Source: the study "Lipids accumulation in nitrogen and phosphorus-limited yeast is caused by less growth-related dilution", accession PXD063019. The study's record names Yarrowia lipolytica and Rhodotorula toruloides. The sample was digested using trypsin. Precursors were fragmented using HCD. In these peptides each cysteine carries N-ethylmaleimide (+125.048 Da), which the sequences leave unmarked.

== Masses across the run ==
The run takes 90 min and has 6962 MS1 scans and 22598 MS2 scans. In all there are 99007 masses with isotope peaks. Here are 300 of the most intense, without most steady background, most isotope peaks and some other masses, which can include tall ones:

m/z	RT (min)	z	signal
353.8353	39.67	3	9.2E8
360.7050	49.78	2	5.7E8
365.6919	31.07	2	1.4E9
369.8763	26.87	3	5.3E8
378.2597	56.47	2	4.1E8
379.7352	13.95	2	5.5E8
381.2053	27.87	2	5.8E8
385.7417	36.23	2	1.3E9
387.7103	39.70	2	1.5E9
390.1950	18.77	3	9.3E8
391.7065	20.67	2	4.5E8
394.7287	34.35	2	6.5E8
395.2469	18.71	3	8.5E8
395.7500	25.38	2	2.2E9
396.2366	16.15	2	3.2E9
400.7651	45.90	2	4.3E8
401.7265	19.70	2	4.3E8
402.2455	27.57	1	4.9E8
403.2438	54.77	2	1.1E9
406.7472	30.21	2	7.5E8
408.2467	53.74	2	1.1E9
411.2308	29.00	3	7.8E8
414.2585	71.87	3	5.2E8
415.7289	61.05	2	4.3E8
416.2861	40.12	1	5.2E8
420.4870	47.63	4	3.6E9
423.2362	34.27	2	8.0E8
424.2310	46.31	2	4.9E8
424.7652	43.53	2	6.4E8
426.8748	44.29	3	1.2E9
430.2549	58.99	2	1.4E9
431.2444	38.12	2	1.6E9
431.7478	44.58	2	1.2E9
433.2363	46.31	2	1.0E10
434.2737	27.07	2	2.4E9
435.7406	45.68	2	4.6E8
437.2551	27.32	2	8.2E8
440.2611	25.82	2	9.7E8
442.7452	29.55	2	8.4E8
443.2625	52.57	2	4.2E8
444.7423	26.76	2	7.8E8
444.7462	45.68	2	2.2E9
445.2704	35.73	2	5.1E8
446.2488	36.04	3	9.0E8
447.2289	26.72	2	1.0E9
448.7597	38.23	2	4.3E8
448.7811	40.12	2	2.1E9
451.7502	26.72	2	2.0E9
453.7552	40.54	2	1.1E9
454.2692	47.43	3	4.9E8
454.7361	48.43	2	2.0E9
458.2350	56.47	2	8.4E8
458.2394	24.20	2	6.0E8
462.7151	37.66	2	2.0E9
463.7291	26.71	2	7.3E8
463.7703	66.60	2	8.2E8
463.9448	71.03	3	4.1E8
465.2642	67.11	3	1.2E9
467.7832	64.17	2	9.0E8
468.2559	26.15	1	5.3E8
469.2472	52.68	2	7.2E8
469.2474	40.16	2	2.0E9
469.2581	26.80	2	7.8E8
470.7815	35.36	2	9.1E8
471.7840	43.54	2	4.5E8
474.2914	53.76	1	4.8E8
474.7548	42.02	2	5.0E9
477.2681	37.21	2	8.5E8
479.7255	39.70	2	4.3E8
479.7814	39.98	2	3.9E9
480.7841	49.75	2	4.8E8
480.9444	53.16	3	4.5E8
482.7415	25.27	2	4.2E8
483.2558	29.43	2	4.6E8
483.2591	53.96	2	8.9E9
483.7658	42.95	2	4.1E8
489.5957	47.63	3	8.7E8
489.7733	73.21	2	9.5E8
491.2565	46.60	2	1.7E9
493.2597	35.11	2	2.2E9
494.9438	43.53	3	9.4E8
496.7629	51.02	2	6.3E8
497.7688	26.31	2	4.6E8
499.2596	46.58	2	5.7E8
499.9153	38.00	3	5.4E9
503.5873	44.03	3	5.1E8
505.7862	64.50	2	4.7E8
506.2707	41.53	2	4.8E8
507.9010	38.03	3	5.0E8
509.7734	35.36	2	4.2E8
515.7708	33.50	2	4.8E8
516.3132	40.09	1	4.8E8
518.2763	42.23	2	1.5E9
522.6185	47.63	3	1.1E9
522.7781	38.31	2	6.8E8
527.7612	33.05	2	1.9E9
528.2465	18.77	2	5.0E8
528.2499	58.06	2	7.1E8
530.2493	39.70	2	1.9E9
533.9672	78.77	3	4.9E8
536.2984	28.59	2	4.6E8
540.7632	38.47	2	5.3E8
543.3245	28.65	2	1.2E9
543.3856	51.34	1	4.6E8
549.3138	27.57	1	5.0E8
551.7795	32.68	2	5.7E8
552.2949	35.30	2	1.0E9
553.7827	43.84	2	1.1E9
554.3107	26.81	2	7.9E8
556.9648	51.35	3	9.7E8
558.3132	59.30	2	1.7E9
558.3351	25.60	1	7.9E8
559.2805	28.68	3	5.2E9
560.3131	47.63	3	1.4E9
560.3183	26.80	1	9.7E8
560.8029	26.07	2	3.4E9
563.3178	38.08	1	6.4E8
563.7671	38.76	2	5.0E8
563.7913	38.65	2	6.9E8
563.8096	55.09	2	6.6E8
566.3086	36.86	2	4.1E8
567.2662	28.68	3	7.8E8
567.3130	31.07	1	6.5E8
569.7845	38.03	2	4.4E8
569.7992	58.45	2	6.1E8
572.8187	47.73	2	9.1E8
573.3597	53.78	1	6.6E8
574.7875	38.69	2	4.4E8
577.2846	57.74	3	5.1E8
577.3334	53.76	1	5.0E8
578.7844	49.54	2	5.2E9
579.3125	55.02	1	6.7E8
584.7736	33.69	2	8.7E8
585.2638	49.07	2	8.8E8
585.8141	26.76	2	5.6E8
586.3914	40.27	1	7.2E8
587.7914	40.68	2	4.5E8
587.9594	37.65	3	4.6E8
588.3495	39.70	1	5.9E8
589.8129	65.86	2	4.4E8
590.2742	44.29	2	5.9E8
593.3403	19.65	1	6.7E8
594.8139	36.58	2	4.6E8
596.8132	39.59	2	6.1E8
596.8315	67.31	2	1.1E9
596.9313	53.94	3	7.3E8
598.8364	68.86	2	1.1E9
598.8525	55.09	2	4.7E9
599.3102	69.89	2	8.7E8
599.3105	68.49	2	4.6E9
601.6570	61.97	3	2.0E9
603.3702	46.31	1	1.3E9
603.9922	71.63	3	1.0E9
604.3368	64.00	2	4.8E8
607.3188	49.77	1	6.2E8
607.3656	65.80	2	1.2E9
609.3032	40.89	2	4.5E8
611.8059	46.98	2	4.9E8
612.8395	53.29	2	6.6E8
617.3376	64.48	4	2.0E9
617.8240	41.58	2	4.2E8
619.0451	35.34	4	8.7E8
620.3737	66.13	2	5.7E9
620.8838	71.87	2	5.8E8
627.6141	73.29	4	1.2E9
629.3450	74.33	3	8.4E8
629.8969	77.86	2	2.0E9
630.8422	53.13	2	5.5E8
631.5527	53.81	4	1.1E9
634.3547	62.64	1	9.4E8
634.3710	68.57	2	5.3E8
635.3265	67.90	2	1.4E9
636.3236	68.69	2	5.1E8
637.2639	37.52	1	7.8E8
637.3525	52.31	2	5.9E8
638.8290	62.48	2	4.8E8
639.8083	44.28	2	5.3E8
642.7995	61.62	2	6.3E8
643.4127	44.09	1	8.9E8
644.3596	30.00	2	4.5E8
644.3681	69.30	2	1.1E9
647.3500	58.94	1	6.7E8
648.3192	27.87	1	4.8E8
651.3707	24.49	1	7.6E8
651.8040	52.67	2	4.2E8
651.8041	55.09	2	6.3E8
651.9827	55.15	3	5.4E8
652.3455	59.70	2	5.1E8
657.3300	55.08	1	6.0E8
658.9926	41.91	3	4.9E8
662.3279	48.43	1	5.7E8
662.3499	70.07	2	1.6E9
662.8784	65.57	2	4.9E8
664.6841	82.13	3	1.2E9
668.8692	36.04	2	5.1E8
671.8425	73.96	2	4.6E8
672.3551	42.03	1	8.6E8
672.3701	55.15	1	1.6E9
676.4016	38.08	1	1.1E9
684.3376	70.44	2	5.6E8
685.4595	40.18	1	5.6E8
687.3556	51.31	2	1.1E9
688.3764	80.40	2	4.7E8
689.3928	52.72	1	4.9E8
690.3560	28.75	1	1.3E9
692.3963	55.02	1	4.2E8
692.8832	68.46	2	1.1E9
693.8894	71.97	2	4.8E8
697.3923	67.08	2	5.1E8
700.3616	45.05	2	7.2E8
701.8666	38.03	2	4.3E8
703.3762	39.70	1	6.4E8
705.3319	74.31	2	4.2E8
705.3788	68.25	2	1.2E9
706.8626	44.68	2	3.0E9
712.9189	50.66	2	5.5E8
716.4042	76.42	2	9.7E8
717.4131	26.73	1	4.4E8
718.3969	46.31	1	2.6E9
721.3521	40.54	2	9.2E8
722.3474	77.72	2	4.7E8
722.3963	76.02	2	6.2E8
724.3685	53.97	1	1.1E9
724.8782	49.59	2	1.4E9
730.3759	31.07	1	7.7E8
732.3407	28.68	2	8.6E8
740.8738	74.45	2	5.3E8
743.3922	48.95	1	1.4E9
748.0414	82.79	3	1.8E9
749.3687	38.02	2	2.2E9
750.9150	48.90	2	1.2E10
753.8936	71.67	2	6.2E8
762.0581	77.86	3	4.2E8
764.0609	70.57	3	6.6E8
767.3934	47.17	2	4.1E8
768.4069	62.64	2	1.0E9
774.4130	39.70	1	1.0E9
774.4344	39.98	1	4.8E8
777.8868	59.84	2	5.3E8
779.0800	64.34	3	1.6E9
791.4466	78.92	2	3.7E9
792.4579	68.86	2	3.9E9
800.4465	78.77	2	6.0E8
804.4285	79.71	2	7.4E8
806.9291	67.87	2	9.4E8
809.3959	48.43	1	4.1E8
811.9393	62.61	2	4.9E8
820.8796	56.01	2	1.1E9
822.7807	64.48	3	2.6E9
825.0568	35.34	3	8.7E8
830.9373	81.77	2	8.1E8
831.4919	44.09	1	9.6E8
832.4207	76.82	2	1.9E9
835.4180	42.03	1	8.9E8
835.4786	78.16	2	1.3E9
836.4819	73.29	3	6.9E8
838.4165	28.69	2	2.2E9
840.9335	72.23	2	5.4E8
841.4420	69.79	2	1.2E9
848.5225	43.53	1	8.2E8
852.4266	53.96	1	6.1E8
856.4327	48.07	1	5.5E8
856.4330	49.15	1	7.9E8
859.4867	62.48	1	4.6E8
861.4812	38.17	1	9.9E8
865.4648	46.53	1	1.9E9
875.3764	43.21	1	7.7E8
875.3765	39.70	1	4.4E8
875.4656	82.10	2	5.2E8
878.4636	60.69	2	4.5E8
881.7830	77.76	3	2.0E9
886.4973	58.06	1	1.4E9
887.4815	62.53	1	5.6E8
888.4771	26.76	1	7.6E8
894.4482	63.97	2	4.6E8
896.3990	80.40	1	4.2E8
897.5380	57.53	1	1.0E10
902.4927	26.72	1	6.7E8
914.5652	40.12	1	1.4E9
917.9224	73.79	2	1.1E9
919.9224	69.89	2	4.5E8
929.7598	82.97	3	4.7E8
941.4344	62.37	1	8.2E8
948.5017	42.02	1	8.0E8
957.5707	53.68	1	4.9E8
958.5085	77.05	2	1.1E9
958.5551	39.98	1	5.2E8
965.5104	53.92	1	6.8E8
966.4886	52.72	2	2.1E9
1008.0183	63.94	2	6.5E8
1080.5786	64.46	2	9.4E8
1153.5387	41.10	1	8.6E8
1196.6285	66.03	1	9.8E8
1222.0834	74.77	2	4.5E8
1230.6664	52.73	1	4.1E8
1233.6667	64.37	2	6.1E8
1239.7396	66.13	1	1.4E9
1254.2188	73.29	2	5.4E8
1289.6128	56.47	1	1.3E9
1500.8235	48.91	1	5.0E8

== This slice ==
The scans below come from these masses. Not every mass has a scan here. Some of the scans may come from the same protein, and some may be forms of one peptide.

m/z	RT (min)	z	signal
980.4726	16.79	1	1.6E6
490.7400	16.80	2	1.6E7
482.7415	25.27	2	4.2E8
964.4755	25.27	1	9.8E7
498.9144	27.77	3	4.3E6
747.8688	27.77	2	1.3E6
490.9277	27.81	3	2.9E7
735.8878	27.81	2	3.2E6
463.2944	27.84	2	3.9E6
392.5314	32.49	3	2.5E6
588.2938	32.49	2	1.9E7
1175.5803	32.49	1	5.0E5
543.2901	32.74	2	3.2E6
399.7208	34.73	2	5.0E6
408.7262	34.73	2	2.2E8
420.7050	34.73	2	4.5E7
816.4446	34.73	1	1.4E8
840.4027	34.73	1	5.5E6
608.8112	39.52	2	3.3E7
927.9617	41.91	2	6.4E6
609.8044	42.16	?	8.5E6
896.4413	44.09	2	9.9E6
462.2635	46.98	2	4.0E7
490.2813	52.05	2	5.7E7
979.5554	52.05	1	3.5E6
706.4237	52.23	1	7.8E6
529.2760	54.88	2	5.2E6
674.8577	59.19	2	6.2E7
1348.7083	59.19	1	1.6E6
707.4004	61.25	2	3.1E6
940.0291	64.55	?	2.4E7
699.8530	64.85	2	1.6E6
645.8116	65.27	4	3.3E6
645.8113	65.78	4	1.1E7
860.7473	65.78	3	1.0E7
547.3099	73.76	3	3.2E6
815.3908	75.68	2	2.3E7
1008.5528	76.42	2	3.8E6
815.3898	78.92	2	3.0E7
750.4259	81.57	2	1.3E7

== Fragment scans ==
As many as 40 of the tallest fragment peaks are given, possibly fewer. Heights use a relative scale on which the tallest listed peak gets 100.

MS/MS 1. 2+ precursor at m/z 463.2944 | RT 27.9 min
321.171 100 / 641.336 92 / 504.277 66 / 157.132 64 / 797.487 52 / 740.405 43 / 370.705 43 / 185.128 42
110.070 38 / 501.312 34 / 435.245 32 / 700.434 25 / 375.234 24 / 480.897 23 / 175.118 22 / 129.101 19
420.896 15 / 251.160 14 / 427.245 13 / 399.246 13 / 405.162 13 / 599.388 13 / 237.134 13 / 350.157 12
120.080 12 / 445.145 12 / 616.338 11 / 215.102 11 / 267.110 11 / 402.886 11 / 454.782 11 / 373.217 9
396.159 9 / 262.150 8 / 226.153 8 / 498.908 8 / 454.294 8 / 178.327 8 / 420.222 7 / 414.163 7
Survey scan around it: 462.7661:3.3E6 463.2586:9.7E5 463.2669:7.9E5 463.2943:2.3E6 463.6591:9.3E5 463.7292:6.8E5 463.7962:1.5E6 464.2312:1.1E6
Peak labels:
175.118 → y1
226.153 → b2
373.217 → y3
399.246 → y7²⁺
454.294 → precursor-H2O²⁺
454.782 → precursor-NH3²⁺
599.388 → y5
700.434 → y6
797.487 → y7
ID: KPTLITPR (85%)
From: malate dehydrogenase (FGENESH: predicted gene_15.109, A0A0K3CQJ5)

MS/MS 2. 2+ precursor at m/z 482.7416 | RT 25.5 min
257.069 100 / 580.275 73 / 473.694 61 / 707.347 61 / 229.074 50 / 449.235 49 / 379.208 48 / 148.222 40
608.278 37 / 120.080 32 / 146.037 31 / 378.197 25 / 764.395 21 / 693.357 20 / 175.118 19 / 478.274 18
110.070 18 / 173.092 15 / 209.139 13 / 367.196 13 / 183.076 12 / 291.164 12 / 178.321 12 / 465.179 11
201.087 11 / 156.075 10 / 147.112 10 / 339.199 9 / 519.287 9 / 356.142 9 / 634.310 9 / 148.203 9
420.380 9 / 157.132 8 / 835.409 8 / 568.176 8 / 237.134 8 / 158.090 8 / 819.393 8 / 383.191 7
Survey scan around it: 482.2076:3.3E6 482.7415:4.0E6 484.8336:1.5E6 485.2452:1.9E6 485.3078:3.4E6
Peak labels:
147.112 → y1
173.092 → a2
183.076 → b2-H2O
201.087 → b2
291.164 → y3
367.196 → b4-H2O
378.197 → y4
449.235 → y5
580.275 → y6
693.357 → y7
764.395 → y8
ID: EAALMASSGK (99%)
From: Dihydrolipoyl dehydrogenase (AAT19DRAFT_10040, A0A2T0A1Q7)

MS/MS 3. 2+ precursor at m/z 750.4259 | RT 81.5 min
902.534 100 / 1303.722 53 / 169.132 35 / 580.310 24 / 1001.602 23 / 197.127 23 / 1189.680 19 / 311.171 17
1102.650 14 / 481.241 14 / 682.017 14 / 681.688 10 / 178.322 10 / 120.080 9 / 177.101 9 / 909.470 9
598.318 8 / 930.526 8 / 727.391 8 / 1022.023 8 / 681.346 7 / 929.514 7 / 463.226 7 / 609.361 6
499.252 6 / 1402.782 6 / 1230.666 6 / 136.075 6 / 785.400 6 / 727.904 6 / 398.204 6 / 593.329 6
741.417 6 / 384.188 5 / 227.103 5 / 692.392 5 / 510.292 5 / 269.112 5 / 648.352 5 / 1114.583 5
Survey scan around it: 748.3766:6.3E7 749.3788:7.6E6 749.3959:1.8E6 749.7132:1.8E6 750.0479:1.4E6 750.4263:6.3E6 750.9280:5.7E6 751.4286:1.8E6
Peak labels:
120.080 → immonium F
169.132 → a2
197.127 → b2
311.171 → b3
398.204 → b4
481.241 → b5-H2O
499.252 → b5
510.292 → internal-PIVAE
580.310 → b6-H2O
593.329 → y5
598.318 → b6
609.361 → internal-PIVAEV
692.392 → y6
741.417 → precursor-H2O²⁺
902.534 → y8
1001.602 → y9
1102.650 → y10
1189.680 → y11
1303.722 → y12
1402.782 → y13
ID: PVNSTVPIVAEVFK (99%)
From: malate dehydrogenase (FGENESH: predicted gene_15.109, A0A0K3CQJ5)

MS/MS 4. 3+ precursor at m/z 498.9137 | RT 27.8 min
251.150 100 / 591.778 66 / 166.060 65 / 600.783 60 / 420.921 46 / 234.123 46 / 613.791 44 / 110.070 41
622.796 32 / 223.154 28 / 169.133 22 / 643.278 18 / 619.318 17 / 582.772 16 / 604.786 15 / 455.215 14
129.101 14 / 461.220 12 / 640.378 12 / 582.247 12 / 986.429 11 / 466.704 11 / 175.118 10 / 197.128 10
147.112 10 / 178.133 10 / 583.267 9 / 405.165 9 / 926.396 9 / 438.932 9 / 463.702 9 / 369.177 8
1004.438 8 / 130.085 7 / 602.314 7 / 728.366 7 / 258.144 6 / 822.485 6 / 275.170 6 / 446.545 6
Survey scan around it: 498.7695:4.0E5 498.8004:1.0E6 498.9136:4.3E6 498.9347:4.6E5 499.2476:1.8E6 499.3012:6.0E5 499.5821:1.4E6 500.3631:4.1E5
Peak labels:
110.070 → immonium H
129.101 → y1-H2O
130.085 → y1-NH3
147.112 → y1
223.154 → a2
251.150 → b2
258.144 → y2-NH3
275.170 → y2
461.220 → y12³⁺
602.314 → y5
613.791 → y11-H2O²⁺
622.796 → y11²⁺
643.278 → b6
ID: IHPVGDLHPTEQK plus an aluminium ion in place of three protons (+23.958 Da), site not determined (40%)
From: malate dehydrogenase (FGENESH: predicted gene_15.109, A0A0K3CQJ5), if the peptide is right

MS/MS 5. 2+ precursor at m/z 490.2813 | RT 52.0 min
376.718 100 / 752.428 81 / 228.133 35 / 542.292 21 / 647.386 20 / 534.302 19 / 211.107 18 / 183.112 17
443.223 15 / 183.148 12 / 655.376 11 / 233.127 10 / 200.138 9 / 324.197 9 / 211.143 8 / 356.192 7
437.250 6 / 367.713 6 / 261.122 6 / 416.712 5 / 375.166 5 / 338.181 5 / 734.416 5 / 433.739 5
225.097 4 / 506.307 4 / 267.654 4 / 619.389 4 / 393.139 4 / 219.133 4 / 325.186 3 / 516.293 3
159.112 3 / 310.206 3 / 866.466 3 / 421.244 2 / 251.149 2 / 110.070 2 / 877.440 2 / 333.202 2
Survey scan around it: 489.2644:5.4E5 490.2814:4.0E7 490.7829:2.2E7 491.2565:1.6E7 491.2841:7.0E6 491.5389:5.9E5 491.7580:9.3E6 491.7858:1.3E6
Peak labels:
110.070 → immonium H
183.148 → internal-PL-CO
200.138 → a2
211.107 → b2-NH3
211.143 → internal-PL
219.133 → y2
225.097 → internal-SH
228.133 → b2
251.149 → internal-HL
325.186 → b3
338.181 → y3-H2O
356.192 → y3
367.713 → y7-H2O²⁺
376.718 → y7²⁺
421.244 → b4-NH3
433.739 → y8²⁺
437.250 → internal-LVSH
443.223 → y4
534.302 → internal-PLVSH
542.292 → y5
647.386 → internal-PLVSHL
655.376 → y6
734.416 → y7-H2O
752.428 → y7
866.466 → y8
ID: LNPLVSHLS (99%)
From: malate dehydrogenase (FGENESH: predicted gene_15.109, A0A0K3CQJ5)

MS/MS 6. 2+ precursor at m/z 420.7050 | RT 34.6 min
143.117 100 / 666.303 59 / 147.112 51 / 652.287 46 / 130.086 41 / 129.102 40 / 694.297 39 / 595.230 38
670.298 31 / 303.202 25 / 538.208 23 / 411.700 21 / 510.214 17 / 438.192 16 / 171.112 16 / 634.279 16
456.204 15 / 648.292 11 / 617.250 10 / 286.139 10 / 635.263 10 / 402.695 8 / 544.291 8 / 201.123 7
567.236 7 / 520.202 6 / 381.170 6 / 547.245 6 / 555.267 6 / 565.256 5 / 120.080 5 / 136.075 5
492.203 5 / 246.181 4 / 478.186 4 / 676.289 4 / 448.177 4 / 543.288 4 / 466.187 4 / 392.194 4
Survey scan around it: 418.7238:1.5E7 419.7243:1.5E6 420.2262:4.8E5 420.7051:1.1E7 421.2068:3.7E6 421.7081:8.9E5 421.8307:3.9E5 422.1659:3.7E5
Peak labels:
129.102 → y1-H2O
130.086 → y1-NH3
143.117 → a2
147.112 → y1
171.112 → b2
246.181 → y2
286.139 → b3
303.202 → y3
392.194 → y7²⁺
411.700 → precursor-H2O²⁺
438.192 → y4-H2O
456.204 → y4
510.214 → a5
520.202 → b5-H2O
538.208 → b5
555.267 → y5
567.236 → a6
595.230 → b6
652.287 → y6-H2O
666.303 → a7
670.298 → y6
676.289 → b7-H2O
694.297 → b7
ID: GIDVEGVK and an aluminium ion in place of three protons (+23.958 Da), position not fixed by the fragments (90%)
From: Dihydrolipoyl dehydrogenase (AAT19DRAFT_10040, A0A2T0A1Q7)

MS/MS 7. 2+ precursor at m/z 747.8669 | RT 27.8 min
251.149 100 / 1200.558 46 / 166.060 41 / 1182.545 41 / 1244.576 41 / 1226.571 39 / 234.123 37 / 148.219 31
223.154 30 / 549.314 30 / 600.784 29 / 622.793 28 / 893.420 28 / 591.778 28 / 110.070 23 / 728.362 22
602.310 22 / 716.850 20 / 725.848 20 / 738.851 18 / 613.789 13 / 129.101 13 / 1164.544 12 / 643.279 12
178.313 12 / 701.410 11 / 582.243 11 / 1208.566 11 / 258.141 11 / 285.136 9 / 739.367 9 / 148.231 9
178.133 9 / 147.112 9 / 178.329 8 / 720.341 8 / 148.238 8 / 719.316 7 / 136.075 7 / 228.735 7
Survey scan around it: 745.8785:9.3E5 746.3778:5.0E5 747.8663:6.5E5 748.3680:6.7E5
Peak labels:
110.070 → immonium H
129.101 → y1-H2O
147.112 → y1
223.154 → a2
251.149 → b2
258.141 → y2-NH3
602.310 → y5
613.789 → y11-H2O²⁺
622.793 → y11²⁺
643.279 → b6
738.851 → precursor-H2O²⁺
739.367 → y6
893.420 → b8
1226.571 → y11-H2O
1244.576 → y11
ID: IHPVGDLHPTEQK + an aluminium ion in place of three protons (+23.958 Da) (site open) (40%)
From: malate dehydrogenase (FGENESH: predicted gene_15.109, A0A0K3CQJ5), if the peptide is right

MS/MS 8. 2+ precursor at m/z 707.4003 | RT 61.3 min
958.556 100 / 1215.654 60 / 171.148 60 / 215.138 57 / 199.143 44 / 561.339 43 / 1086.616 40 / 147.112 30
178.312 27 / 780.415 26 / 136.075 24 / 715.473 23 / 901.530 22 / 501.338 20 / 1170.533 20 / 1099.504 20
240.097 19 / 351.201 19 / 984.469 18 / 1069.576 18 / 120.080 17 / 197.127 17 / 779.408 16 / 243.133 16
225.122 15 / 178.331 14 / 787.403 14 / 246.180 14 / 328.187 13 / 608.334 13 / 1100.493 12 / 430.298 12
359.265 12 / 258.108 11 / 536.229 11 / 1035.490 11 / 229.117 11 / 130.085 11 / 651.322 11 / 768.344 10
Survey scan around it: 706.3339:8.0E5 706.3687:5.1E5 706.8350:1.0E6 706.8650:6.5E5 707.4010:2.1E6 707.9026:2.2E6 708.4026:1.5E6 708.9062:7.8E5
Peak labels:
130.085 → y1-NH3
147.112 → y1
171.148 → a2
197.127 → internal-TL-H2O
199.143 → b2
215.138 → internal-TL
229.117 → internal-VE
240.097 → internal-EQ-H2O
246.180 → y2
258.108 → internal-EQ
328.187 → b3
359.265 → y3
430.298 → y4
501.338 → y5
608.334 → y12²⁺
715.473 → y7
901.530 → y9
958.556 → y10
1069.576 → y11-NH3
1086.616 → y11
1215.654 → y12
ID: VVEQGGETLAALVK (99%)
From: malate dehydrogenase (FGENESH: predicted gene_15.109, A0A0K3CQJ5)

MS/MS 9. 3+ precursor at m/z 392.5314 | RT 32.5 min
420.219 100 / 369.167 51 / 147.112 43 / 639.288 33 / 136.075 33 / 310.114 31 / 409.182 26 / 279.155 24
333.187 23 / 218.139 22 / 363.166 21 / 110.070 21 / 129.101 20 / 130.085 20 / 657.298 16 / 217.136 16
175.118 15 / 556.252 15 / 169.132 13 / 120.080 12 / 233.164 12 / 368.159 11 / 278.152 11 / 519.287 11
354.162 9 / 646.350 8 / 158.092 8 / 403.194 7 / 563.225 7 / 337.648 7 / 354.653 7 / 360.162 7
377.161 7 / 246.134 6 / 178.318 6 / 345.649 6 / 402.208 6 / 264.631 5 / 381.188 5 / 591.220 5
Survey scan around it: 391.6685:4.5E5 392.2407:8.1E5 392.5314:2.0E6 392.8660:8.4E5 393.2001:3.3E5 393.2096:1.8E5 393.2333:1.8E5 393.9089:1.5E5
Peak labels:
110.070 → immonium H
120.080 → immonium F
158.092 → y1-NH3
175.118 → y1
310.114 → b3
333.187 → y3
381.188 → a4
402.208 → y4-H2O
403.194 → y4-NH3
409.182 → b4
420.219 → y4
519.287 → y5
556.252 → b5
639.288 → b6-H2O
657.298 → b6
ID: DGHVFTVSGTR (99%)
From: BY PROTMAP: gi|472580465|gb|EMS18265.1| AAA family ATPase [Rhodosporidium toruloides NP11] gi|647395116|emb|CDR36309.1| RHTO0S02e00122g1_1 [Rhodosporidium toruloides] (FGENESH: predicted gene_17.206, A0A0K3CRX6)

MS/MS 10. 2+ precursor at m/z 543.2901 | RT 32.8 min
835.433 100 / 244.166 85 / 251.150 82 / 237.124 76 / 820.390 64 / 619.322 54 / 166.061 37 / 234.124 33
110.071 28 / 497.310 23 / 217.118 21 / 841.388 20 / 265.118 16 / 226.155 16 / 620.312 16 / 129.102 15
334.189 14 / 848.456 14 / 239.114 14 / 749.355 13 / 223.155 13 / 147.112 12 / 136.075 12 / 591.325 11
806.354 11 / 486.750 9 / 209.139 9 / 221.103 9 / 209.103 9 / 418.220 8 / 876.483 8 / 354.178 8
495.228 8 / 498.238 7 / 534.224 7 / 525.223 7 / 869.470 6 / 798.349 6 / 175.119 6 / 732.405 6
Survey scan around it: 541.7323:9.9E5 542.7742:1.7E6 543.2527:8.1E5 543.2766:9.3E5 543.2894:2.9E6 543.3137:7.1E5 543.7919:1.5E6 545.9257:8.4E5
Peak labels:
110.071 → immonium H
217.118 → y2
223.155 → a2
251.150 → b2
334.189 → internal-HPV
354.178 → y3
418.220 → y8²⁺
486.750 → y9²⁺
591.325 → a6
619.322 → b6
732.405 → b7
835.433 → y8
869.470 → b8
ID: IHPVGDLHPT (99%)
From: malate dehydrogenase (FGENESH: predicted gene_15.109, A0A0K3CQJ5)

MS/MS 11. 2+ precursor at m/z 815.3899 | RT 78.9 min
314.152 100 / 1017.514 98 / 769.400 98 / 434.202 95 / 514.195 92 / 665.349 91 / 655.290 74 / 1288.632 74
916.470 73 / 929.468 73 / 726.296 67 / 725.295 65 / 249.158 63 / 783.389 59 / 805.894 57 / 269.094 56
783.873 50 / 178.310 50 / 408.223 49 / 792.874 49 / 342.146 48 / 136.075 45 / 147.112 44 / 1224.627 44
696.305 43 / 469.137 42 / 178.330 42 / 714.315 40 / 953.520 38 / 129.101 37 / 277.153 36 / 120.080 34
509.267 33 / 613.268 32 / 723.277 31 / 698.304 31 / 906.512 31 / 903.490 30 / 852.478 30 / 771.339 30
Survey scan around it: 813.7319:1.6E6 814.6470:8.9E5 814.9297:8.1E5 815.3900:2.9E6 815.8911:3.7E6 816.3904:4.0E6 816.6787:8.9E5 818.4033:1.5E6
Peak labels:
120.080 → immonium F
129.101 → y1-H2O
147.112 → y1
314.152 → a2
342.146 → b2
509.267 → y9²⁺
514.195 → b4
613.268 → b5
696.305 → b6-H2O
714.315 → b6
769.400 → y7
783.389 → precursor-CH4SO²⁺
916.470 → y8
953.520 → y9-CH4SO
1017.514 → y9
1224.627 → y12-CH4SO
1288.632 → y12
ID: CIGDVTFGPM[+15.9949]LAHK (90%)
From: Dihydrolipoyl dehydrogenase (AAT19DRAFT_10040, A0A2T0A1Q7)

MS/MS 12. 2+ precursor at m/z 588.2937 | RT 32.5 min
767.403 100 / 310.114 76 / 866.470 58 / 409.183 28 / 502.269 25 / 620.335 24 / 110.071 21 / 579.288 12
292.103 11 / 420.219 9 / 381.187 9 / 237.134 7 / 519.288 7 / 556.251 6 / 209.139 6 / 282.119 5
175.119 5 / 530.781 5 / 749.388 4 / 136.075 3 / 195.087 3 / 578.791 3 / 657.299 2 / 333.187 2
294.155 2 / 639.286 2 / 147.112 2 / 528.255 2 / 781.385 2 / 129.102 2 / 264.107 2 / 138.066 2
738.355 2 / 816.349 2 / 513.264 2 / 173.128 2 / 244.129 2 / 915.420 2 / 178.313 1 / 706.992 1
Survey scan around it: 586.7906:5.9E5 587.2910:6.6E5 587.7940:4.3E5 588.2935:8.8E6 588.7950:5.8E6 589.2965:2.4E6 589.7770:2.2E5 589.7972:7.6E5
The same neutral mass as scan 9, in a different charge state and at about the same time. The peaks in common include that scan's b3, b4, b5, b6, y1, y3, y4 and y5.
Peak labels:
110.071 → immonium H
175.119 → y1
195.087 → internal-GH
209.139 → internal-HV-CO
237.134 → internal-HV
244.129 → internal-VSG
282.119 → a3
292.103 → b3-H2O
294.155 → internal-GHV
310.114 → b3
333.187 → y3
381.187 → a4
409.183 → b4
420.219 → y4
502.269 → y9²⁺
519.288 → y5
528.255 → a5
530.781 → y10²⁺
556.251 → b5
579.288 → precursor-H2O²⁺
620.335 → y6
639.286 → b6-H2O
657.299 → b6
738.355 → b7-H2O
749.388 → y7-H2O
767.403 → y7
866.470 → y8
ID: DGHVFTVSGTR (99%)
From: BY PROTMAP: gi|472580465|gb|EMS18265.1| AAA family ATPase [Rhodosporidium toruloides NP11] gi|647395116|emb|CDR36309.1| RHTO0S02e00122g1_1 [Rhodosporidium toruloides] (FGENESH: predicted gene_17.206, A0A0K3CRX6)

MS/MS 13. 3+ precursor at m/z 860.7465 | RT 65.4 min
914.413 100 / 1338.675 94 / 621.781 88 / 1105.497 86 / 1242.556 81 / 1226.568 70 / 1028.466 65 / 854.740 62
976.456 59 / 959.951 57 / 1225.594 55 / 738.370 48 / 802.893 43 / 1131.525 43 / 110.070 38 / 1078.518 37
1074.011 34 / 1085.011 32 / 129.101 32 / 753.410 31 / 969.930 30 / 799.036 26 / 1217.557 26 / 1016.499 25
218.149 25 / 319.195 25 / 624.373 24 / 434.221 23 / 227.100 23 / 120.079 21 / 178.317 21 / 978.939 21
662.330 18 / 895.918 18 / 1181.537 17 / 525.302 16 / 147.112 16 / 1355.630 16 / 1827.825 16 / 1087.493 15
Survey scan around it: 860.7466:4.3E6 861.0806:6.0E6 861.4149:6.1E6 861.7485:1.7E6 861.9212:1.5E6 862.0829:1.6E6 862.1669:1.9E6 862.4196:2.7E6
Peak labels:
110.070 → immonium H
120.079 → immonium F
129.101 → y1-H2O
147.112 → y1
218.149 → y2
227.100 → internal-PE
319.195 → y3
434.221 → y4
525.302 → b5
621.781 → y11²⁺
624.373 → b6
662.330 → y6
738.370 → b12²⁺
753.410 → b7
799.036 → y20³⁺
802.893 → b13²⁺
854.740 → precursor-H2O³⁺
895.918 → b15²⁺
914.413 → y15²⁺
959.951 → b16²⁺
969.930 → y16-H2O²⁺
976.456 → y9
978.939 → y16²⁺
1016.499 → b17²⁺
1028.466 → y17²⁺
1074.011 → b18²⁺
1078.518 → b9
1085.011 → y18²⁺
1087.493 → y10-H2O
1105.497 → y10
1131.525 → b19²⁺
1217.557 → b21²⁺
1225.594 → b10
1226.568 → y21²⁺
1242.556 → y11
1338.675 → b11
1355.630 → y12
1827.825 → y15
ID: KGPEIVEPCFIHEDAQIDDTAK (99%)
From: mannose-1-phosphate guanylyltransferase (FGENESH: predicted gene_14.192, A0A0K3CU80)

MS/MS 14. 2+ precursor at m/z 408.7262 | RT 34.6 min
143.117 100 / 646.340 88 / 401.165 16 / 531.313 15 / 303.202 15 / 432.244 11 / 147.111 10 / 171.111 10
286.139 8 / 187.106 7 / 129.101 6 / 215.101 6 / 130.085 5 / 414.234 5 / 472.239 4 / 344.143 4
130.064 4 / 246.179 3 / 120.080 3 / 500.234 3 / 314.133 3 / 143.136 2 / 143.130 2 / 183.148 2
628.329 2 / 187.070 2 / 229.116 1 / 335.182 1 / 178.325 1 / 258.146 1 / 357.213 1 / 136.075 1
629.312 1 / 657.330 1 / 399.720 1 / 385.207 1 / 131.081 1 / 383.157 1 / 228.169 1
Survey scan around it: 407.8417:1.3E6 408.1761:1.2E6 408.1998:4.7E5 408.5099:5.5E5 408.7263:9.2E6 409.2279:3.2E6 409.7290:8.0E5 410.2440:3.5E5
Compared with scan 6, the neutral mass is about 23.96 Da lighter. Shared peaks include scan 6's b2, b3, y1, y2 and y3. Moved by the same mass: scan 6's y4 to 432.244, y5 to 531.313, y6 to 646.340.
Peak labels:
129.101 → y1-H2O
130.085 → y1-NH3
143.117 → a2
147.111 → y1
171.111 → b2
187.070 → internal-EG
187.106 → internal-DV-CO
215.101 → internal-DV
228.169 → y2-H2O
229.116 → internal-ID
246.179 → y2
258.146 → a3
286.139 → b3
303.202 → y3
344.143 → internal-DVE
357.213 → a4
385.207 → b4
399.720 → precursor-H2O²⁺
401.165 → internal-DVEG
414.234 → y4-H2O
432.244 → y4
531.313 → y5
628.329 → y6-H2O
629.312 → y6-NH3
646.340 → y6
ID: GIDVEGVK (99%)
From: Dihydrolipoyl dehydrogenase (AAT19DRAFT_10040, A0A2T0A1Q7)

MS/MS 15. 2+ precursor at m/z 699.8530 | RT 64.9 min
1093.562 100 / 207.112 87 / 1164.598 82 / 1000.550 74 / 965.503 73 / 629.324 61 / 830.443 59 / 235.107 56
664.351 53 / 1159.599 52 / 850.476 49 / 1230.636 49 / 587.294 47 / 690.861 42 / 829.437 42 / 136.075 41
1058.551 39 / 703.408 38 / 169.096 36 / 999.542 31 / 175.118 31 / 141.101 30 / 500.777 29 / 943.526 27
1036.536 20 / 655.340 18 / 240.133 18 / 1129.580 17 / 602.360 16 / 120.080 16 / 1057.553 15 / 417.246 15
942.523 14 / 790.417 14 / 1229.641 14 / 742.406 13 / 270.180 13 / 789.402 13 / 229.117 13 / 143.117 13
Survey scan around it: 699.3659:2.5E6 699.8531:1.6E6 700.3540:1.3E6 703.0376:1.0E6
Peak labels:
120.080 → immonium F
136.075 → immonium Y
175.118 → y1
207.112 → a2
235.107 → b2
602.360 → y5
703.408 → y6
850.476 → y7
965.503 → y8
1036.536 → y9
1093.562 → y10
1164.598 → y11
ID: AYAGADFTNSLLR (99%)
From: malate dehydrogenase (FGENESH: predicted gene_15.109, A0A0K3CQJ5)

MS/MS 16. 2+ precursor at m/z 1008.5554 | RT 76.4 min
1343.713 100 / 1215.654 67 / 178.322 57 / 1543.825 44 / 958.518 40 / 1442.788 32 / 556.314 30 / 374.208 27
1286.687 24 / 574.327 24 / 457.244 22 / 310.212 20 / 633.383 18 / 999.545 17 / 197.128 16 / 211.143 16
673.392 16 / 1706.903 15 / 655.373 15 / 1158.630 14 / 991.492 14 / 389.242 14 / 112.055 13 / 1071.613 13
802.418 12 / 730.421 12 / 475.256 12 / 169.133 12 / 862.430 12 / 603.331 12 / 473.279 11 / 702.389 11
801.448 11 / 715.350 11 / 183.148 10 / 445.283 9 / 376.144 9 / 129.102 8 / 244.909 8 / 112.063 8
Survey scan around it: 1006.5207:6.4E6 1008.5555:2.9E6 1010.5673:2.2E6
Peak labels:
129.102 → y1-H2O
169.133 → a2
183.148 → internal-PL-CO
197.128 → b2
211.143 → internal-PL
310.212 → b3
374.208 → internal-PLY
389.242 → y3
445.283 → a4
473.279 → b4
475.256 → internal-PLYT
556.314 → b5-H2O
574.327 → b5
603.331 → y5
655.373 → b6-H2O
673.392 → b6
730.421 → b7
801.448 → b8
802.418 → y7
958.518 → y9
999.545 → precursor-H2O²⁺
1071.613 → y10
1158.630 → y11
1215.654 → y12
1286.687 → y13
1343.713 → y14
1442.788 → y15
1543.825 → y16
1706.903 → y17
ID: VPLYTVGAGSLGVQADVLEK (99%)
From: BY PROTMAP: gi|472580465|gb|EMS18265.1| AAA family ATPase [Rhodosporidium toruloides NP11] gi|647395116|emb|CDR36309.1| RHTO0S02e00122g1_1 [Rhodosporidium toruloides] (FGENESH: predicted gene_17.206, A0A0K3CRX6)

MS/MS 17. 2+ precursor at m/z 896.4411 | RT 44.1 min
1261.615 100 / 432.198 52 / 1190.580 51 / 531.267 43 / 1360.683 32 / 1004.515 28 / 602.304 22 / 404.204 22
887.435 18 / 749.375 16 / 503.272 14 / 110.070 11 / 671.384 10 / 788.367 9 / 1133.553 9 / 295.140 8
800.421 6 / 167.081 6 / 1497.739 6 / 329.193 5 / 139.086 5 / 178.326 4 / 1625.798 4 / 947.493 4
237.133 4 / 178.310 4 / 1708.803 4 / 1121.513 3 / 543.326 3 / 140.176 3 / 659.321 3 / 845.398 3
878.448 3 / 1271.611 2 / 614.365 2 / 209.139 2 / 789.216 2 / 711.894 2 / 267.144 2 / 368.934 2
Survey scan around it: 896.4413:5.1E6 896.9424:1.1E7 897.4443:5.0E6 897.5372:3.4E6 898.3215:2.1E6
Peak labels: nothing assigned
ID: unidentified

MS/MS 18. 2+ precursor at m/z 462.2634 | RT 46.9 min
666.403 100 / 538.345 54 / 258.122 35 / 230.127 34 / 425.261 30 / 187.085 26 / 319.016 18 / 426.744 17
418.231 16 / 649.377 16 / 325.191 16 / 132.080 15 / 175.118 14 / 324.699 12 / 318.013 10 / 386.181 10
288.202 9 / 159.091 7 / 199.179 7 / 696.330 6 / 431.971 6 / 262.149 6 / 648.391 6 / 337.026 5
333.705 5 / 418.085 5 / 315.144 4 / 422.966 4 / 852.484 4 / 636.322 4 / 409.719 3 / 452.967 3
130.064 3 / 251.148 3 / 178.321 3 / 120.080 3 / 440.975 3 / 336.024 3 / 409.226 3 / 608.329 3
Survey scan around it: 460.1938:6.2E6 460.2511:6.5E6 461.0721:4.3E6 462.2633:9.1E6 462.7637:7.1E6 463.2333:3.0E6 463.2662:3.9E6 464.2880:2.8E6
Peak labels:
159.091 → immonium W
175.118 → y1
230.127 → a2
251.148 → internal-LH
258.122 → b2
288.202 → y2
315.144 → internal-WQ
325.191 → y5-NH3²⁺
333.705 → y5²⁺
386.181 → b3
418.231 → y6-NH3²⁺
425.261 → y3
426.744 → y6²⁺
538.345 → y4
608.329 → a5
636.322 → b5
649.377 → y5-NH3
666.403 → y5
852.484 → y6
ID: AWQLHLR (99%)
From: Large ribosomal subunit protein mL40 (FGENESH: predicted gene_5.458, A0A0K3CEQ8)

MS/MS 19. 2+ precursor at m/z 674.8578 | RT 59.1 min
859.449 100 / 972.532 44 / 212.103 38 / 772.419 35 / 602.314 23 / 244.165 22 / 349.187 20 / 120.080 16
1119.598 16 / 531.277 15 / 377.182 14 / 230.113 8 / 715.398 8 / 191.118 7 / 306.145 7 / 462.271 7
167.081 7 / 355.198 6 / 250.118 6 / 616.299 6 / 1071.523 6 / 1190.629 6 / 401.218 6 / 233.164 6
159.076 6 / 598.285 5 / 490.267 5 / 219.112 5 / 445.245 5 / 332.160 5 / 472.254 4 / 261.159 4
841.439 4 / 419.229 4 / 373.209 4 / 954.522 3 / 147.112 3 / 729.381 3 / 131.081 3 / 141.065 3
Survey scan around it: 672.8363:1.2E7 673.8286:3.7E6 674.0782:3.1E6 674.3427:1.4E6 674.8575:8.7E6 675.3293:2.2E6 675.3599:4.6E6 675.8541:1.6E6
Peak labels:
120.080 → immonium F
131.081 → a2
141.065 → b2-H2O
147.112 → y1
159.076 → b2
191.118 → internal-AF-CO
212.103 → b3-H2O
219.112 → internal-AF
230.113 → b3
233.164 → internal-FL-CO
244.165 → y2
261.159 → internal-FL
306.145 → internal-SAF
349.187 → a4
355.198 → y3-H2O
373.209 → y3
377.182 → b4
419.229 → internal-SAFL
462.271 → a5
472.254 → b5-H2O
490.267 → b5
531.277 → y5
602.314 → y6
715.398 → y7
772.419 → y8
841.439 → y9-H2O
859.449 → y9
954.522 → y10-H2O
972.532 → y10
1119.598 → y11
ID: ASAFLSGIAGTEPK (99%)
From: malate dehydrogenase (FGENESH: predicted gene_15.109, A0A0K3CQJ5)

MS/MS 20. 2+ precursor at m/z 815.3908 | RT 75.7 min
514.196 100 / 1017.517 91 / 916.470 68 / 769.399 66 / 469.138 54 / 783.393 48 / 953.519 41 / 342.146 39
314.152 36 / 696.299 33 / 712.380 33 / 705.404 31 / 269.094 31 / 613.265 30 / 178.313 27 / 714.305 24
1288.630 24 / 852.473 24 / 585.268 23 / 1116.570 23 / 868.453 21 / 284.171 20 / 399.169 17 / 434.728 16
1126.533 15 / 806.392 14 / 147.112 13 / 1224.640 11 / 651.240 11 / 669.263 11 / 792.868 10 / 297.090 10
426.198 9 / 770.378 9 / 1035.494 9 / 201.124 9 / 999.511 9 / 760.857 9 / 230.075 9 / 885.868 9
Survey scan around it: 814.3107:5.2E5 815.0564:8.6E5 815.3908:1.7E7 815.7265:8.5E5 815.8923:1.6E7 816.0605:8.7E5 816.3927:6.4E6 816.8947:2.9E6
The same precursor as scan 11, but 3 min earlier. Recurring here: scan 11's b4, b5, b6, y1, y7, y8, y9 and y12.
Peak labels:
147.112 → y1
201.124 → internal-VT
284.171 → y2
314.152 → a2
342.146 → b2
399.169 → b3
514.196 → b4
585.268 → a5
613.265 → b5
696.299 → b6-H2O
705.404 → y7-CH4SO
712.380 → y6
714.305 → b6
769.399 → y7
783.393 → precursor-CH4SO²⁺
806.392 → precursor-H2O²⁺
852.473 → y8-CH4SO
916.470 → y8
953.519 → y9-CH4SO
999.511 → y9-H2O
1017.517 → y9
1116.570 → y10
1224.640 → y12-CH4SO
1288.630 → y12
ID: CIGDVTFGPM[+15.9949]LAHK (99%)
From: Dihydrolipoyl dehydrogenase (AAT19DRAFT_10040, A0A2T0A1Q7)

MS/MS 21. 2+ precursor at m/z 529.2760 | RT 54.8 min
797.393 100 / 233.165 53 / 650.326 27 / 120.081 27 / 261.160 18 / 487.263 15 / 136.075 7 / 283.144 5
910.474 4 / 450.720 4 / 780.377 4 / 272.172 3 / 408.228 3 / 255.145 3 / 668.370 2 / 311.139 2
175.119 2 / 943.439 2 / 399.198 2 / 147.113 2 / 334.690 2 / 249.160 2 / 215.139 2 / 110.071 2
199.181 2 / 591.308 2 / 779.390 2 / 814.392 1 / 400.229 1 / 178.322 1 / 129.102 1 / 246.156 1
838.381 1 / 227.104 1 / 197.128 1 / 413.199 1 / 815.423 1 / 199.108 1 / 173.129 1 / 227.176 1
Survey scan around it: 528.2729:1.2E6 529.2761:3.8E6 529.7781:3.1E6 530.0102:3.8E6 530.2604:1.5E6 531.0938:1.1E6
Peak labels:
120.081 → immonium F
136.075 → immonium Y
175.119 → y1
233.165 → a2
255.145 → y2-NH3
261.160 → b2
272.172 → y2
283.144 → internal-FY-CO
311.139 → internal-FY
399.198 → y6²⁺
400.229 → y3
408.228 → b3
487.263 → y4
650.326 → y5
779.390 → y6-H2O
797.393 → y6
910.474 → y7
ID: FIFYSQPR (99%)
From: BY PROTMAP: gi|472585335|gb|EMS22889.1| CCR4-NOT transcription complex subunit 2 [Rhodosporidium toruloides NP11] gi|647399555|emb|CDR44413.1| RHTO0S09e03906g1_1 [Rhodosporidium toruloides] (FGENESH: predicted gene_11.184, A0A0K3CM99)

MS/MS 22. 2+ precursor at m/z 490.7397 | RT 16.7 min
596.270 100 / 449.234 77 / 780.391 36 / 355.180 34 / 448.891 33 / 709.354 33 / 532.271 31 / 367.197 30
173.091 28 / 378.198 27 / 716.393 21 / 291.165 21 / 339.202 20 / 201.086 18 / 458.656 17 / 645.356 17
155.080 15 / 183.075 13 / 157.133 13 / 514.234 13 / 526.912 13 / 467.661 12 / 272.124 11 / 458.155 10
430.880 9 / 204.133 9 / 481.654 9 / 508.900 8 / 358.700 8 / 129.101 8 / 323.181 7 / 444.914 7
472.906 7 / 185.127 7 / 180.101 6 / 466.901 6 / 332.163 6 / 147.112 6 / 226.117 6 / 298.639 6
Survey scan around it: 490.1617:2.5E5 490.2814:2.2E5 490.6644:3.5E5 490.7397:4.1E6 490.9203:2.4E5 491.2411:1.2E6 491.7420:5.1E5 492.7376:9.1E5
Against scan 2, the neutral mass is about 16.00 Da heavier. The peaks in common include that scan's b2, y1, y3, y4 and y5. Moved by the same mass: that scan's y6 to 596.270, y7 to 709.354, y8 to 780.391.
Peak labels:
129.101 → y1-H2O
147.112 → y1
157.133 → internal-AL-CO
173.091 → a2
183.075 → b2-H2O
185.127 → internal-AL
201.086 → b2
204.133 → y2
272.124 → b3
291.165 → y3
298.639 → y6²⁺
323.181 → y7-CH4SO²⁺
332.163 → internal-ALM[+15.9949]
355.180 → y7²⁺
367.197 → b4-H2O
378.198 → y4
449.234 → y5
514.234 → b5-H2O
532.271 → y6-CH4SO
596.270 → y6
645.356 → y7-CH4SO
709.354 → y7
716.393 → y8-CH4SO
780.391 → y8
ID: EAALM[+15.9949]ASSGK (99%)
From: Dihydrolipoyl dehydrogenase (AAT19DRAFT_10040, A0A2T0A1Q7)

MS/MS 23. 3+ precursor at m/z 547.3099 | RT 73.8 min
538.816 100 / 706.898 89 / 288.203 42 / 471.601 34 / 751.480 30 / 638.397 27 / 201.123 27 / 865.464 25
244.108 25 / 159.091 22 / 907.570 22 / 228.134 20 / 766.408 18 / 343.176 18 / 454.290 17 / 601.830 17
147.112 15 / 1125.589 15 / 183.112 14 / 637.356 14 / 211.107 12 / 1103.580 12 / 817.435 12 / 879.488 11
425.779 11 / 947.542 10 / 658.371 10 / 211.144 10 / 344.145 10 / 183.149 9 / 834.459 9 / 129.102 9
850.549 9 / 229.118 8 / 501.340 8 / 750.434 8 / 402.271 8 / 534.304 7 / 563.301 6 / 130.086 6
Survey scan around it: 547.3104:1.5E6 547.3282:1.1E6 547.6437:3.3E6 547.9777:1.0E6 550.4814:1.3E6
Against scan 5, this peptide measures about 660.36 Da heavier. Shared peaks include scan 5's b2. Moved by the same mass, divided by the ion's charge: that scan's y2 to 879.488 (y7 here), y4 to 1103.580 (y9 here), y7²⁺ to 706.898 (y12²⁺ here).
Peak labels:
211.107 → b2-NH3
228.134 → b2
288.203 → y2
471.601 → y12³⁺
534.304 → internal-PLVSH
601.830 → y10²⁺
658.371 → y11²⁺
706.898 → y12²⁺
766.408 → y6
879.488 → y7
1103.580 → y9
ID: LNPLVSHLSLYDIR (99%)
From: malate dehydrogenase (FGENESH: predicted gene_15.109, A0A0K3CQJ5)

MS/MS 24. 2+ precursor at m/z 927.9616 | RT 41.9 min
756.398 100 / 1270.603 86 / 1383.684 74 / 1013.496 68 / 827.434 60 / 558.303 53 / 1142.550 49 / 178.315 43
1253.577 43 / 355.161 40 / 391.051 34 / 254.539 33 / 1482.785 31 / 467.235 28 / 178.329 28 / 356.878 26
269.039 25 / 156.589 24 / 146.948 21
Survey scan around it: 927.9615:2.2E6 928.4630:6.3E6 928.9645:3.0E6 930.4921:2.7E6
Peak labels:
355.161 → b4-H2O
558.303 → y5
756.398 → y7
827.434 → y8
1013.496 → y10
1142.550 → y11
1253.577 → y12-NH3
1270.603 → y12
1383.684 → y13
ID: EGSVVIQEDAAPTPAQSR (90%)
From: malate dehydrogenase (FGENESH: predicted gene_15.109, A0A0K3CQJ5)

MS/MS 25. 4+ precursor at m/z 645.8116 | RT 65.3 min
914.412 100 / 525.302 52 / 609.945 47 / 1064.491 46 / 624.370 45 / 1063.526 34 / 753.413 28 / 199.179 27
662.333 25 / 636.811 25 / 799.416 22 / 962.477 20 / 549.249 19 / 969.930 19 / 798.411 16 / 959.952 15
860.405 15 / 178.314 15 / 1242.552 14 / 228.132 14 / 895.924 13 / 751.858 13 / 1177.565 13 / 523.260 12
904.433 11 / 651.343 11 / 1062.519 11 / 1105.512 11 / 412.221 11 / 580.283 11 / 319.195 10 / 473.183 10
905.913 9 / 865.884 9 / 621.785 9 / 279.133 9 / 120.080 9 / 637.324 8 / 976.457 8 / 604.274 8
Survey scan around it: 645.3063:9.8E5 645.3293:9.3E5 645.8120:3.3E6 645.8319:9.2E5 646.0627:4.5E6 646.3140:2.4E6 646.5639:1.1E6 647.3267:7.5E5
The same neutral mass as scan 13, in a different charge state and at about the same time. Recurring here: that scan's b15²⁺, b16²⁺, y3, y6, y9, y11, y11²⁺ and y15²⁺.
Peak labels:
120.080 → immonium F
319.195 → y3
412.221 → b4
473.183 → internal-PCF
525.302 → b5
549.249 → y5
609.945 → y15³⁺
621.785 → y11²⁺
624.370 → b6
662.333 → y6
751.858 → y13²⁺
753.413 → b7
860.405 → b14²⁺
865.884 → y14²⁺
895.924 → b15²⁺
914.412 → y15²⁺
959.952 → b16²⁺
969.930 → y16-H2O²⁺
976.457 → y9
1242.552 → y11
ID: KGPEIVEPCFIHEDAQIDDTAK (99%)
From: mannose-1-phosphate guanylyltransferase (FGENESH: predicted gene_14.192, A0A0K3CU80)

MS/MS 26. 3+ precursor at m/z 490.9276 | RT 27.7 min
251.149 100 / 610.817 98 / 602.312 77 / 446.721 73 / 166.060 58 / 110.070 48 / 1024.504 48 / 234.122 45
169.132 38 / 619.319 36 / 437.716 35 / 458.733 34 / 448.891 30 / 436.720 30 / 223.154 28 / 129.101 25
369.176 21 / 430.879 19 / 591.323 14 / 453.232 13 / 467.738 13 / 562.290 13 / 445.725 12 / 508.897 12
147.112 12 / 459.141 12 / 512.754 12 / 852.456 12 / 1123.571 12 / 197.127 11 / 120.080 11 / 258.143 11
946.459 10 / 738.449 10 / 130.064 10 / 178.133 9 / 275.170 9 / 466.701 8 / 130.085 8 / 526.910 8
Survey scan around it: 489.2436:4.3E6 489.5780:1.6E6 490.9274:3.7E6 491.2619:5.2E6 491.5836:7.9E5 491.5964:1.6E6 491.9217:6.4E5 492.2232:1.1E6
Compared with scan 10, this peptide measures about 385.20 Da heavier. The peaks in common include that scan's b2 and b6. Shifted by that mass, divided by the ion's charge: scan 10's y2 to 602.312 (y5 here), y8²⁺ to 610.817 (y11²⁺ here).
Peak labels:
110.070 → immonium H
129.101 → y1-H2O
130.085 → y1-NH3
147.112 → y1
169.132 → internal-PV-CO
197.127 → internal-PV
223.154 → a2
251.149 → b2
258.143 → y2-NH3
275.170 → y2
369.176 → internal-PVGD
453.232 → y12³⁺
512.754 → y9²⁺
562.290 → y10²⁺
591.323 → a6
602.312 → y5
610.817 → y11²⁺
619.319 → b6
852.456 → y7
1024.504 → y9
1123.571 → y10
ID: IHPVGDLHPTEQK (99%)
From: malate dehydrogenase (FGENESH: predicted gene_15.109, A0A0K3CQJ5)

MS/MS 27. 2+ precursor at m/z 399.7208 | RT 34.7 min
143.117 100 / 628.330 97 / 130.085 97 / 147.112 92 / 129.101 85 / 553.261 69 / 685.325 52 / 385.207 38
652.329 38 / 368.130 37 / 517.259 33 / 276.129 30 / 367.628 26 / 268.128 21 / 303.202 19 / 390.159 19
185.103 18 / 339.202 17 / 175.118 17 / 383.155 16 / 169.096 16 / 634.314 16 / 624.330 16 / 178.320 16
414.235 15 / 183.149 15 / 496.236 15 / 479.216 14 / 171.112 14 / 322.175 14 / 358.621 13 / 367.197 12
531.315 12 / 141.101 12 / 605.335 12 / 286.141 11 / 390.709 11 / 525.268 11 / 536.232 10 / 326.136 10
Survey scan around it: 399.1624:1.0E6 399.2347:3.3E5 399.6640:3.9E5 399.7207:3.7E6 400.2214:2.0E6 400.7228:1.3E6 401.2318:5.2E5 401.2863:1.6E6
Relative to scan 14, the neutral mass is about 18.01 Da lighter. Recurring here: that scan's b2, y1, y3 and y5. Shifted by that mass: that scan's b3 to 268.128, b4 to 367.197, y6 to 628.330.
Peak labels:
129.101 → y1-H2O
130.085 → y1-NH3
143.117 → a2
147.112 → y1
171.112 → b2
268.128 → b3
286.141 → internal-VEG
303.202 → y3
326.136 → internal-D[-18.0106]VE
339.202 → a4
367.197 → b4
383.155 → internal-D[-18.0106]VEG
385.207 → internal-VEGV
414.235 → y4-H2O
496.236 → b5
525.268 → a6
531.315 → y5
553.261 → b6
624.330 → a7
628.330 → y6
634.314 → b7-H2O
652.329 → b7
ID: GID[-18.0106]VEGVK (85%); else GIDVE[-18.0106]GVK (5%)
The peaks do not settle the modification site.
From: Dihydrolipoyl dehydrogenase (AAT19DRAFT_10040, A0A2T0A1Q7)

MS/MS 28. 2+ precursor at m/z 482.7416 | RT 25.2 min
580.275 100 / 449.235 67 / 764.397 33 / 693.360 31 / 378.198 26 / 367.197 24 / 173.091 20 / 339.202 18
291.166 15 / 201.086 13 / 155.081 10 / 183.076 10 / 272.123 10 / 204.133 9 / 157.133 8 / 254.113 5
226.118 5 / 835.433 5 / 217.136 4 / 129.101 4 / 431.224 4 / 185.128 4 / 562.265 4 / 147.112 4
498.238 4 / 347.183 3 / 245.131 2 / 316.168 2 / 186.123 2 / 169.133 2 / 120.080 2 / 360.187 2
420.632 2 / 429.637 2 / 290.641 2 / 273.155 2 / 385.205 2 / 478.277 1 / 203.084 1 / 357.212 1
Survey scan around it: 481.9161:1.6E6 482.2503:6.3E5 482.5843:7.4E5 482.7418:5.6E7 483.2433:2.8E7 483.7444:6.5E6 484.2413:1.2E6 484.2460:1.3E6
Same precursor as scan 2 and at about the same time. Recurring here: scan 2's b2, y1, y3, y4, y5, y6, y7 and y8.
Peak labels:
129.101 → y1-H2O
147.112 → y1
157.133 → internal-AL-CO
173.091 → a2
183.076 → b2-H2O
185.128 → internal-AL
186.123 → y2-H2O
201.086 → b2
203.084 → internal-MA
204.133 → y2
217.136 → internal-LM-CO
245.131 → internal-LM
254.113 → b3-H2O
272.123 → b3
273.155 → y3-H2O
290.641 → y6²⁺
291.166 → y3
316.168 → internal-ALM
347.183 → y7²⁺
357.212 → a4
360.187 → y4-H2O
367.197 → b4-H2O
378.198 → y4
385.205 → b4
431.224 → y5-H2O
449.235 → y5
498.238 → b5-H2O
562.265 → y6-H2O
580.275 → y6
693.360 → y7
764.397 → y8
835.433 → y9
ID: EAALMASSGK (99%)
From: Dihydrolipoyl dehydrogenase (AAT19DRAFT_10040, A0A2T0A1Q7)

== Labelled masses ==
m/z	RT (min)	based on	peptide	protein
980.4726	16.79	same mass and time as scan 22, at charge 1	EAALM[+15.9949]ASSGK	Dihydrolipoyl dehydrogenase (A0A2T0A1Q7)
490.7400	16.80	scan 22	EAALM[+15.9949]ASSGK	Dihydrolipoyl dehydrogenase (A0A2T0A1Q7)
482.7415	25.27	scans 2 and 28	EAALMASSGK	Dihydrolipoyl dehydrogenase (A0A2T0A1Q7)
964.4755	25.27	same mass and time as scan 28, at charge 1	EAALMASSGK	Dihydrolipoyl dehydrogenase (A0A2T0A1Q7)
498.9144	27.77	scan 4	IHPVGDLHPTEQK + an aluminium ion in place of three protons (+23.958 Da) (site open) (only a guess)	malate dehydrogenase (A0A0K3CQJ5), if the peptide is right
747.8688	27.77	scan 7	IHPVGDLHPTEQK and an aluminium ion in place of three protons (+23.958 Da), position not fixed by the fragments (only a guess)	malate dehydrogenase (A0A0K3CQJ5), if the peptide is right
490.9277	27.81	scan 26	IHPVGDLHPTEQK	malate dehydrogenase (A0A0K3CQJ5)
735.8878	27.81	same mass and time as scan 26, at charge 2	IHPVGDLHPTEQK	malate dehydrogenase (A0A0K3CQJ5)
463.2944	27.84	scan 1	KPTLITPR	malate dehydrogenase (A0A0K3CQJ5)
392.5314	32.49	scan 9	DGHVFTVSGTR	BY PROTMAP: gi|472580465|gb|EMS18265.1| AAA family ATPase [Rhodosporidium toruloides NP11] gi|647395116|emb|CDR36309.1| RHTO0S02e00122g1_1 [Rhodosporidium toruloides] (A0A0K3CRX6)
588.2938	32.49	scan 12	DGHVFTVSGTR	BY PROTMAP: gi|472580465|gb|EMS18265.1| AAA family ATPase [Rhodosporidium toruloides NP11] gi|647395116|emb|CDR36309.1| RHTO0S02e00122g1_1 [Rhodosporidium toruloides] (A0A0K3CRX6)
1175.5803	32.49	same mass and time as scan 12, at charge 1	DGHVFTVSGTR	BY PROTMAP: gi|472580465|gb|EMS18265.1| AAA family ATPase [Rhodosporidium toruloides NP11] gi|647395116|emb|CDR36309.1| RHTO0S02e00122g1_1 [Rhodosporidium toruloides] (A0A0K3CRX6)
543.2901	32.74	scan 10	IHPVGDLHPT	malate dehydrogenase (A0A0K3CQJ5)
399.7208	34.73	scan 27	GID[-18.0106]VEGVK (site uncertain)	Dihydrolipoyl dehydrogenase (A0A2T0A1Q7)
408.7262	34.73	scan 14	GIDVEGVK	Dihydrolipoyl dehydrogenase (A0A2T0A1Q7)
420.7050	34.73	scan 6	GIDVEGVK plus an aluminium ion in place of three protons (+23.958 Da), site not determined	Dihydrolipoyl dehydrogenase (A0A2T0A1Q7)
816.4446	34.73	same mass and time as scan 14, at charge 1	GIDVEGVK	Dihydrolipoyl dehydrogenase (A0A2T0A1Q7)
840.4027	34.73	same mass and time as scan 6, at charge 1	GIDVEGVK with an aluminium ion in place of three protons (+23.958 Da); the site is not settled	Dihydrolipoyl dehydrogenase (A0A2T0A1Q7)
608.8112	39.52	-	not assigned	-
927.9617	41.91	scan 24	EGSVVIQEDAAPTPAQSR	malate dehydrogenase (A0A0K3CQJ5)
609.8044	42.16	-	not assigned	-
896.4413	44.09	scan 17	not assigned	-
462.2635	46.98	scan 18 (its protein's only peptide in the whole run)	AWQLHLR	Large ribosomal subunit protein mL40 (A0A0K3CEQ8) (rests on one peptide)
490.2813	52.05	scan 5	LNPLVSHLS	malate dehydrogenase (A0A0K3CQJ5)
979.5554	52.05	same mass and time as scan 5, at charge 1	LNPLVSHLS	malate dehydrogenase (A0A0K3CQJ5)
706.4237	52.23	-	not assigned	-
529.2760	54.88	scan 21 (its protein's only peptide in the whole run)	FIFYSQPR	BY PROTMAP: gi|472585335|gb|EMS22889.1| CCR4-NOT transcription complex subunit 2 [Rhodosporidium toruloides NP11] gi|647399555|emb|CDR44413.1| RHTO0S09e03906g1_1 [Rhodosporidium toruloides] (A0A0K3CM99) (rests on one peptide)
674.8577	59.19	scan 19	ASAFLSGIAGTEPK	malate dehydrogenase (A0A0K3CQJ5)
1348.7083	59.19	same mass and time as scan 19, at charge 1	ASAFLSGIAGTEPK	malate dehydrogenase (A0A0K3CQJ5)
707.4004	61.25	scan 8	VVEQGGETLAALVK	malate dehydrogenase (A0A0K3CQJ5)
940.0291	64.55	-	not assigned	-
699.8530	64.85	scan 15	AYAGADFTNSLLR	malate dehydrogenase (A0A0K3CQJ5)
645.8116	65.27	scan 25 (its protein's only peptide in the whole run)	KGPEIVEPCFIHEDAQIDDTAK	mannose-1-phosphate guanylyltransferase (A0A0K3CU80) (rests on one peptide)
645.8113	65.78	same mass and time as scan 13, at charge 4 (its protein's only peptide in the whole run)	KGPEIVEPCFIHEDAQIDDTAK	mannose-1-phosphate guanylyltransferase (A0A0K3CU80) (rests on one peptide)
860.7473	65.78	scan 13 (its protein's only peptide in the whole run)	KGPEIVEPCFIHEDAQIDDTAK	mannose-1-phosphate guanylyltransferase (A0A0K3CU80) (rests on one peptide)
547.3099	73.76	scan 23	LNPLVSHLSLYDIR	malate dehydrogenase (A0A0K3CQJ5)
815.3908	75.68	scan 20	CIGDVTFGPM[+15.9949]LAHK	Dihydrolipoyl dehydrogenase (A0A2T0A1Q7)
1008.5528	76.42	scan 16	VPLYTVGAGSLGVQADVLEK	BY PROTMAP: gi|472580465|gb|EMS18265.1| AAA family ATPase [Rhodosporidium toruloides NP11] gi|647395116|emb|CDR36309.1| RHTO0S02e00122g1_1 [Rhodosporidium toruloides] (A0A0K3CRX6)
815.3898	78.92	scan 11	CIGDVTFGPM[+15.9949]LAHK	Dihydrolipoyl dehydrogenase (A0A2T0A1Q7)
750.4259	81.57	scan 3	PVNSTVPIVAEVFK	malate dehydrogenase (A0A0K3CQJ5)

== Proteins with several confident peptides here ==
- Scans 1, 3, 5, 8, 10, 15, 19, 23, 24 and 26: 10 peptides of malate dehydrogenase (FGENESH: predicted gene_15.109, A0A0K3CQJ5). These scans cover residues 334-341, 1334-1351, 2130-2143, 2228-2241, 2262-2275, 2303-2316, 2340-2352 and 2394-2406 of its 2428 residues. Scans 4 and 7 may belong here too.
- Scans 2, 6, 11, 14, 20, 22, 27 and 28: 3 peptides of Dihydrolipoyl dehydrogenase (AAT19DRAFT_10040, A0A2T0A1Q7). These scans cover residues 104-111, 345-358 and 489-498 of its 502 residues.
- Scans 9, 12 and 16: 2 peptides of BY PROTMAP: gi|472580465|gb|EMS18265.1| AAA family ATPase [Rhodosporidium toruloides NP11] gi|647395116|emb|CDR36309.1| RHTO0S02e00122g1_1 [Rhodosporidium toruloides] (FGENESH: predicted gene_17.206, A0A0K3CRX6). These scans cover residues 332-342 and 614-633 of its 846 residues.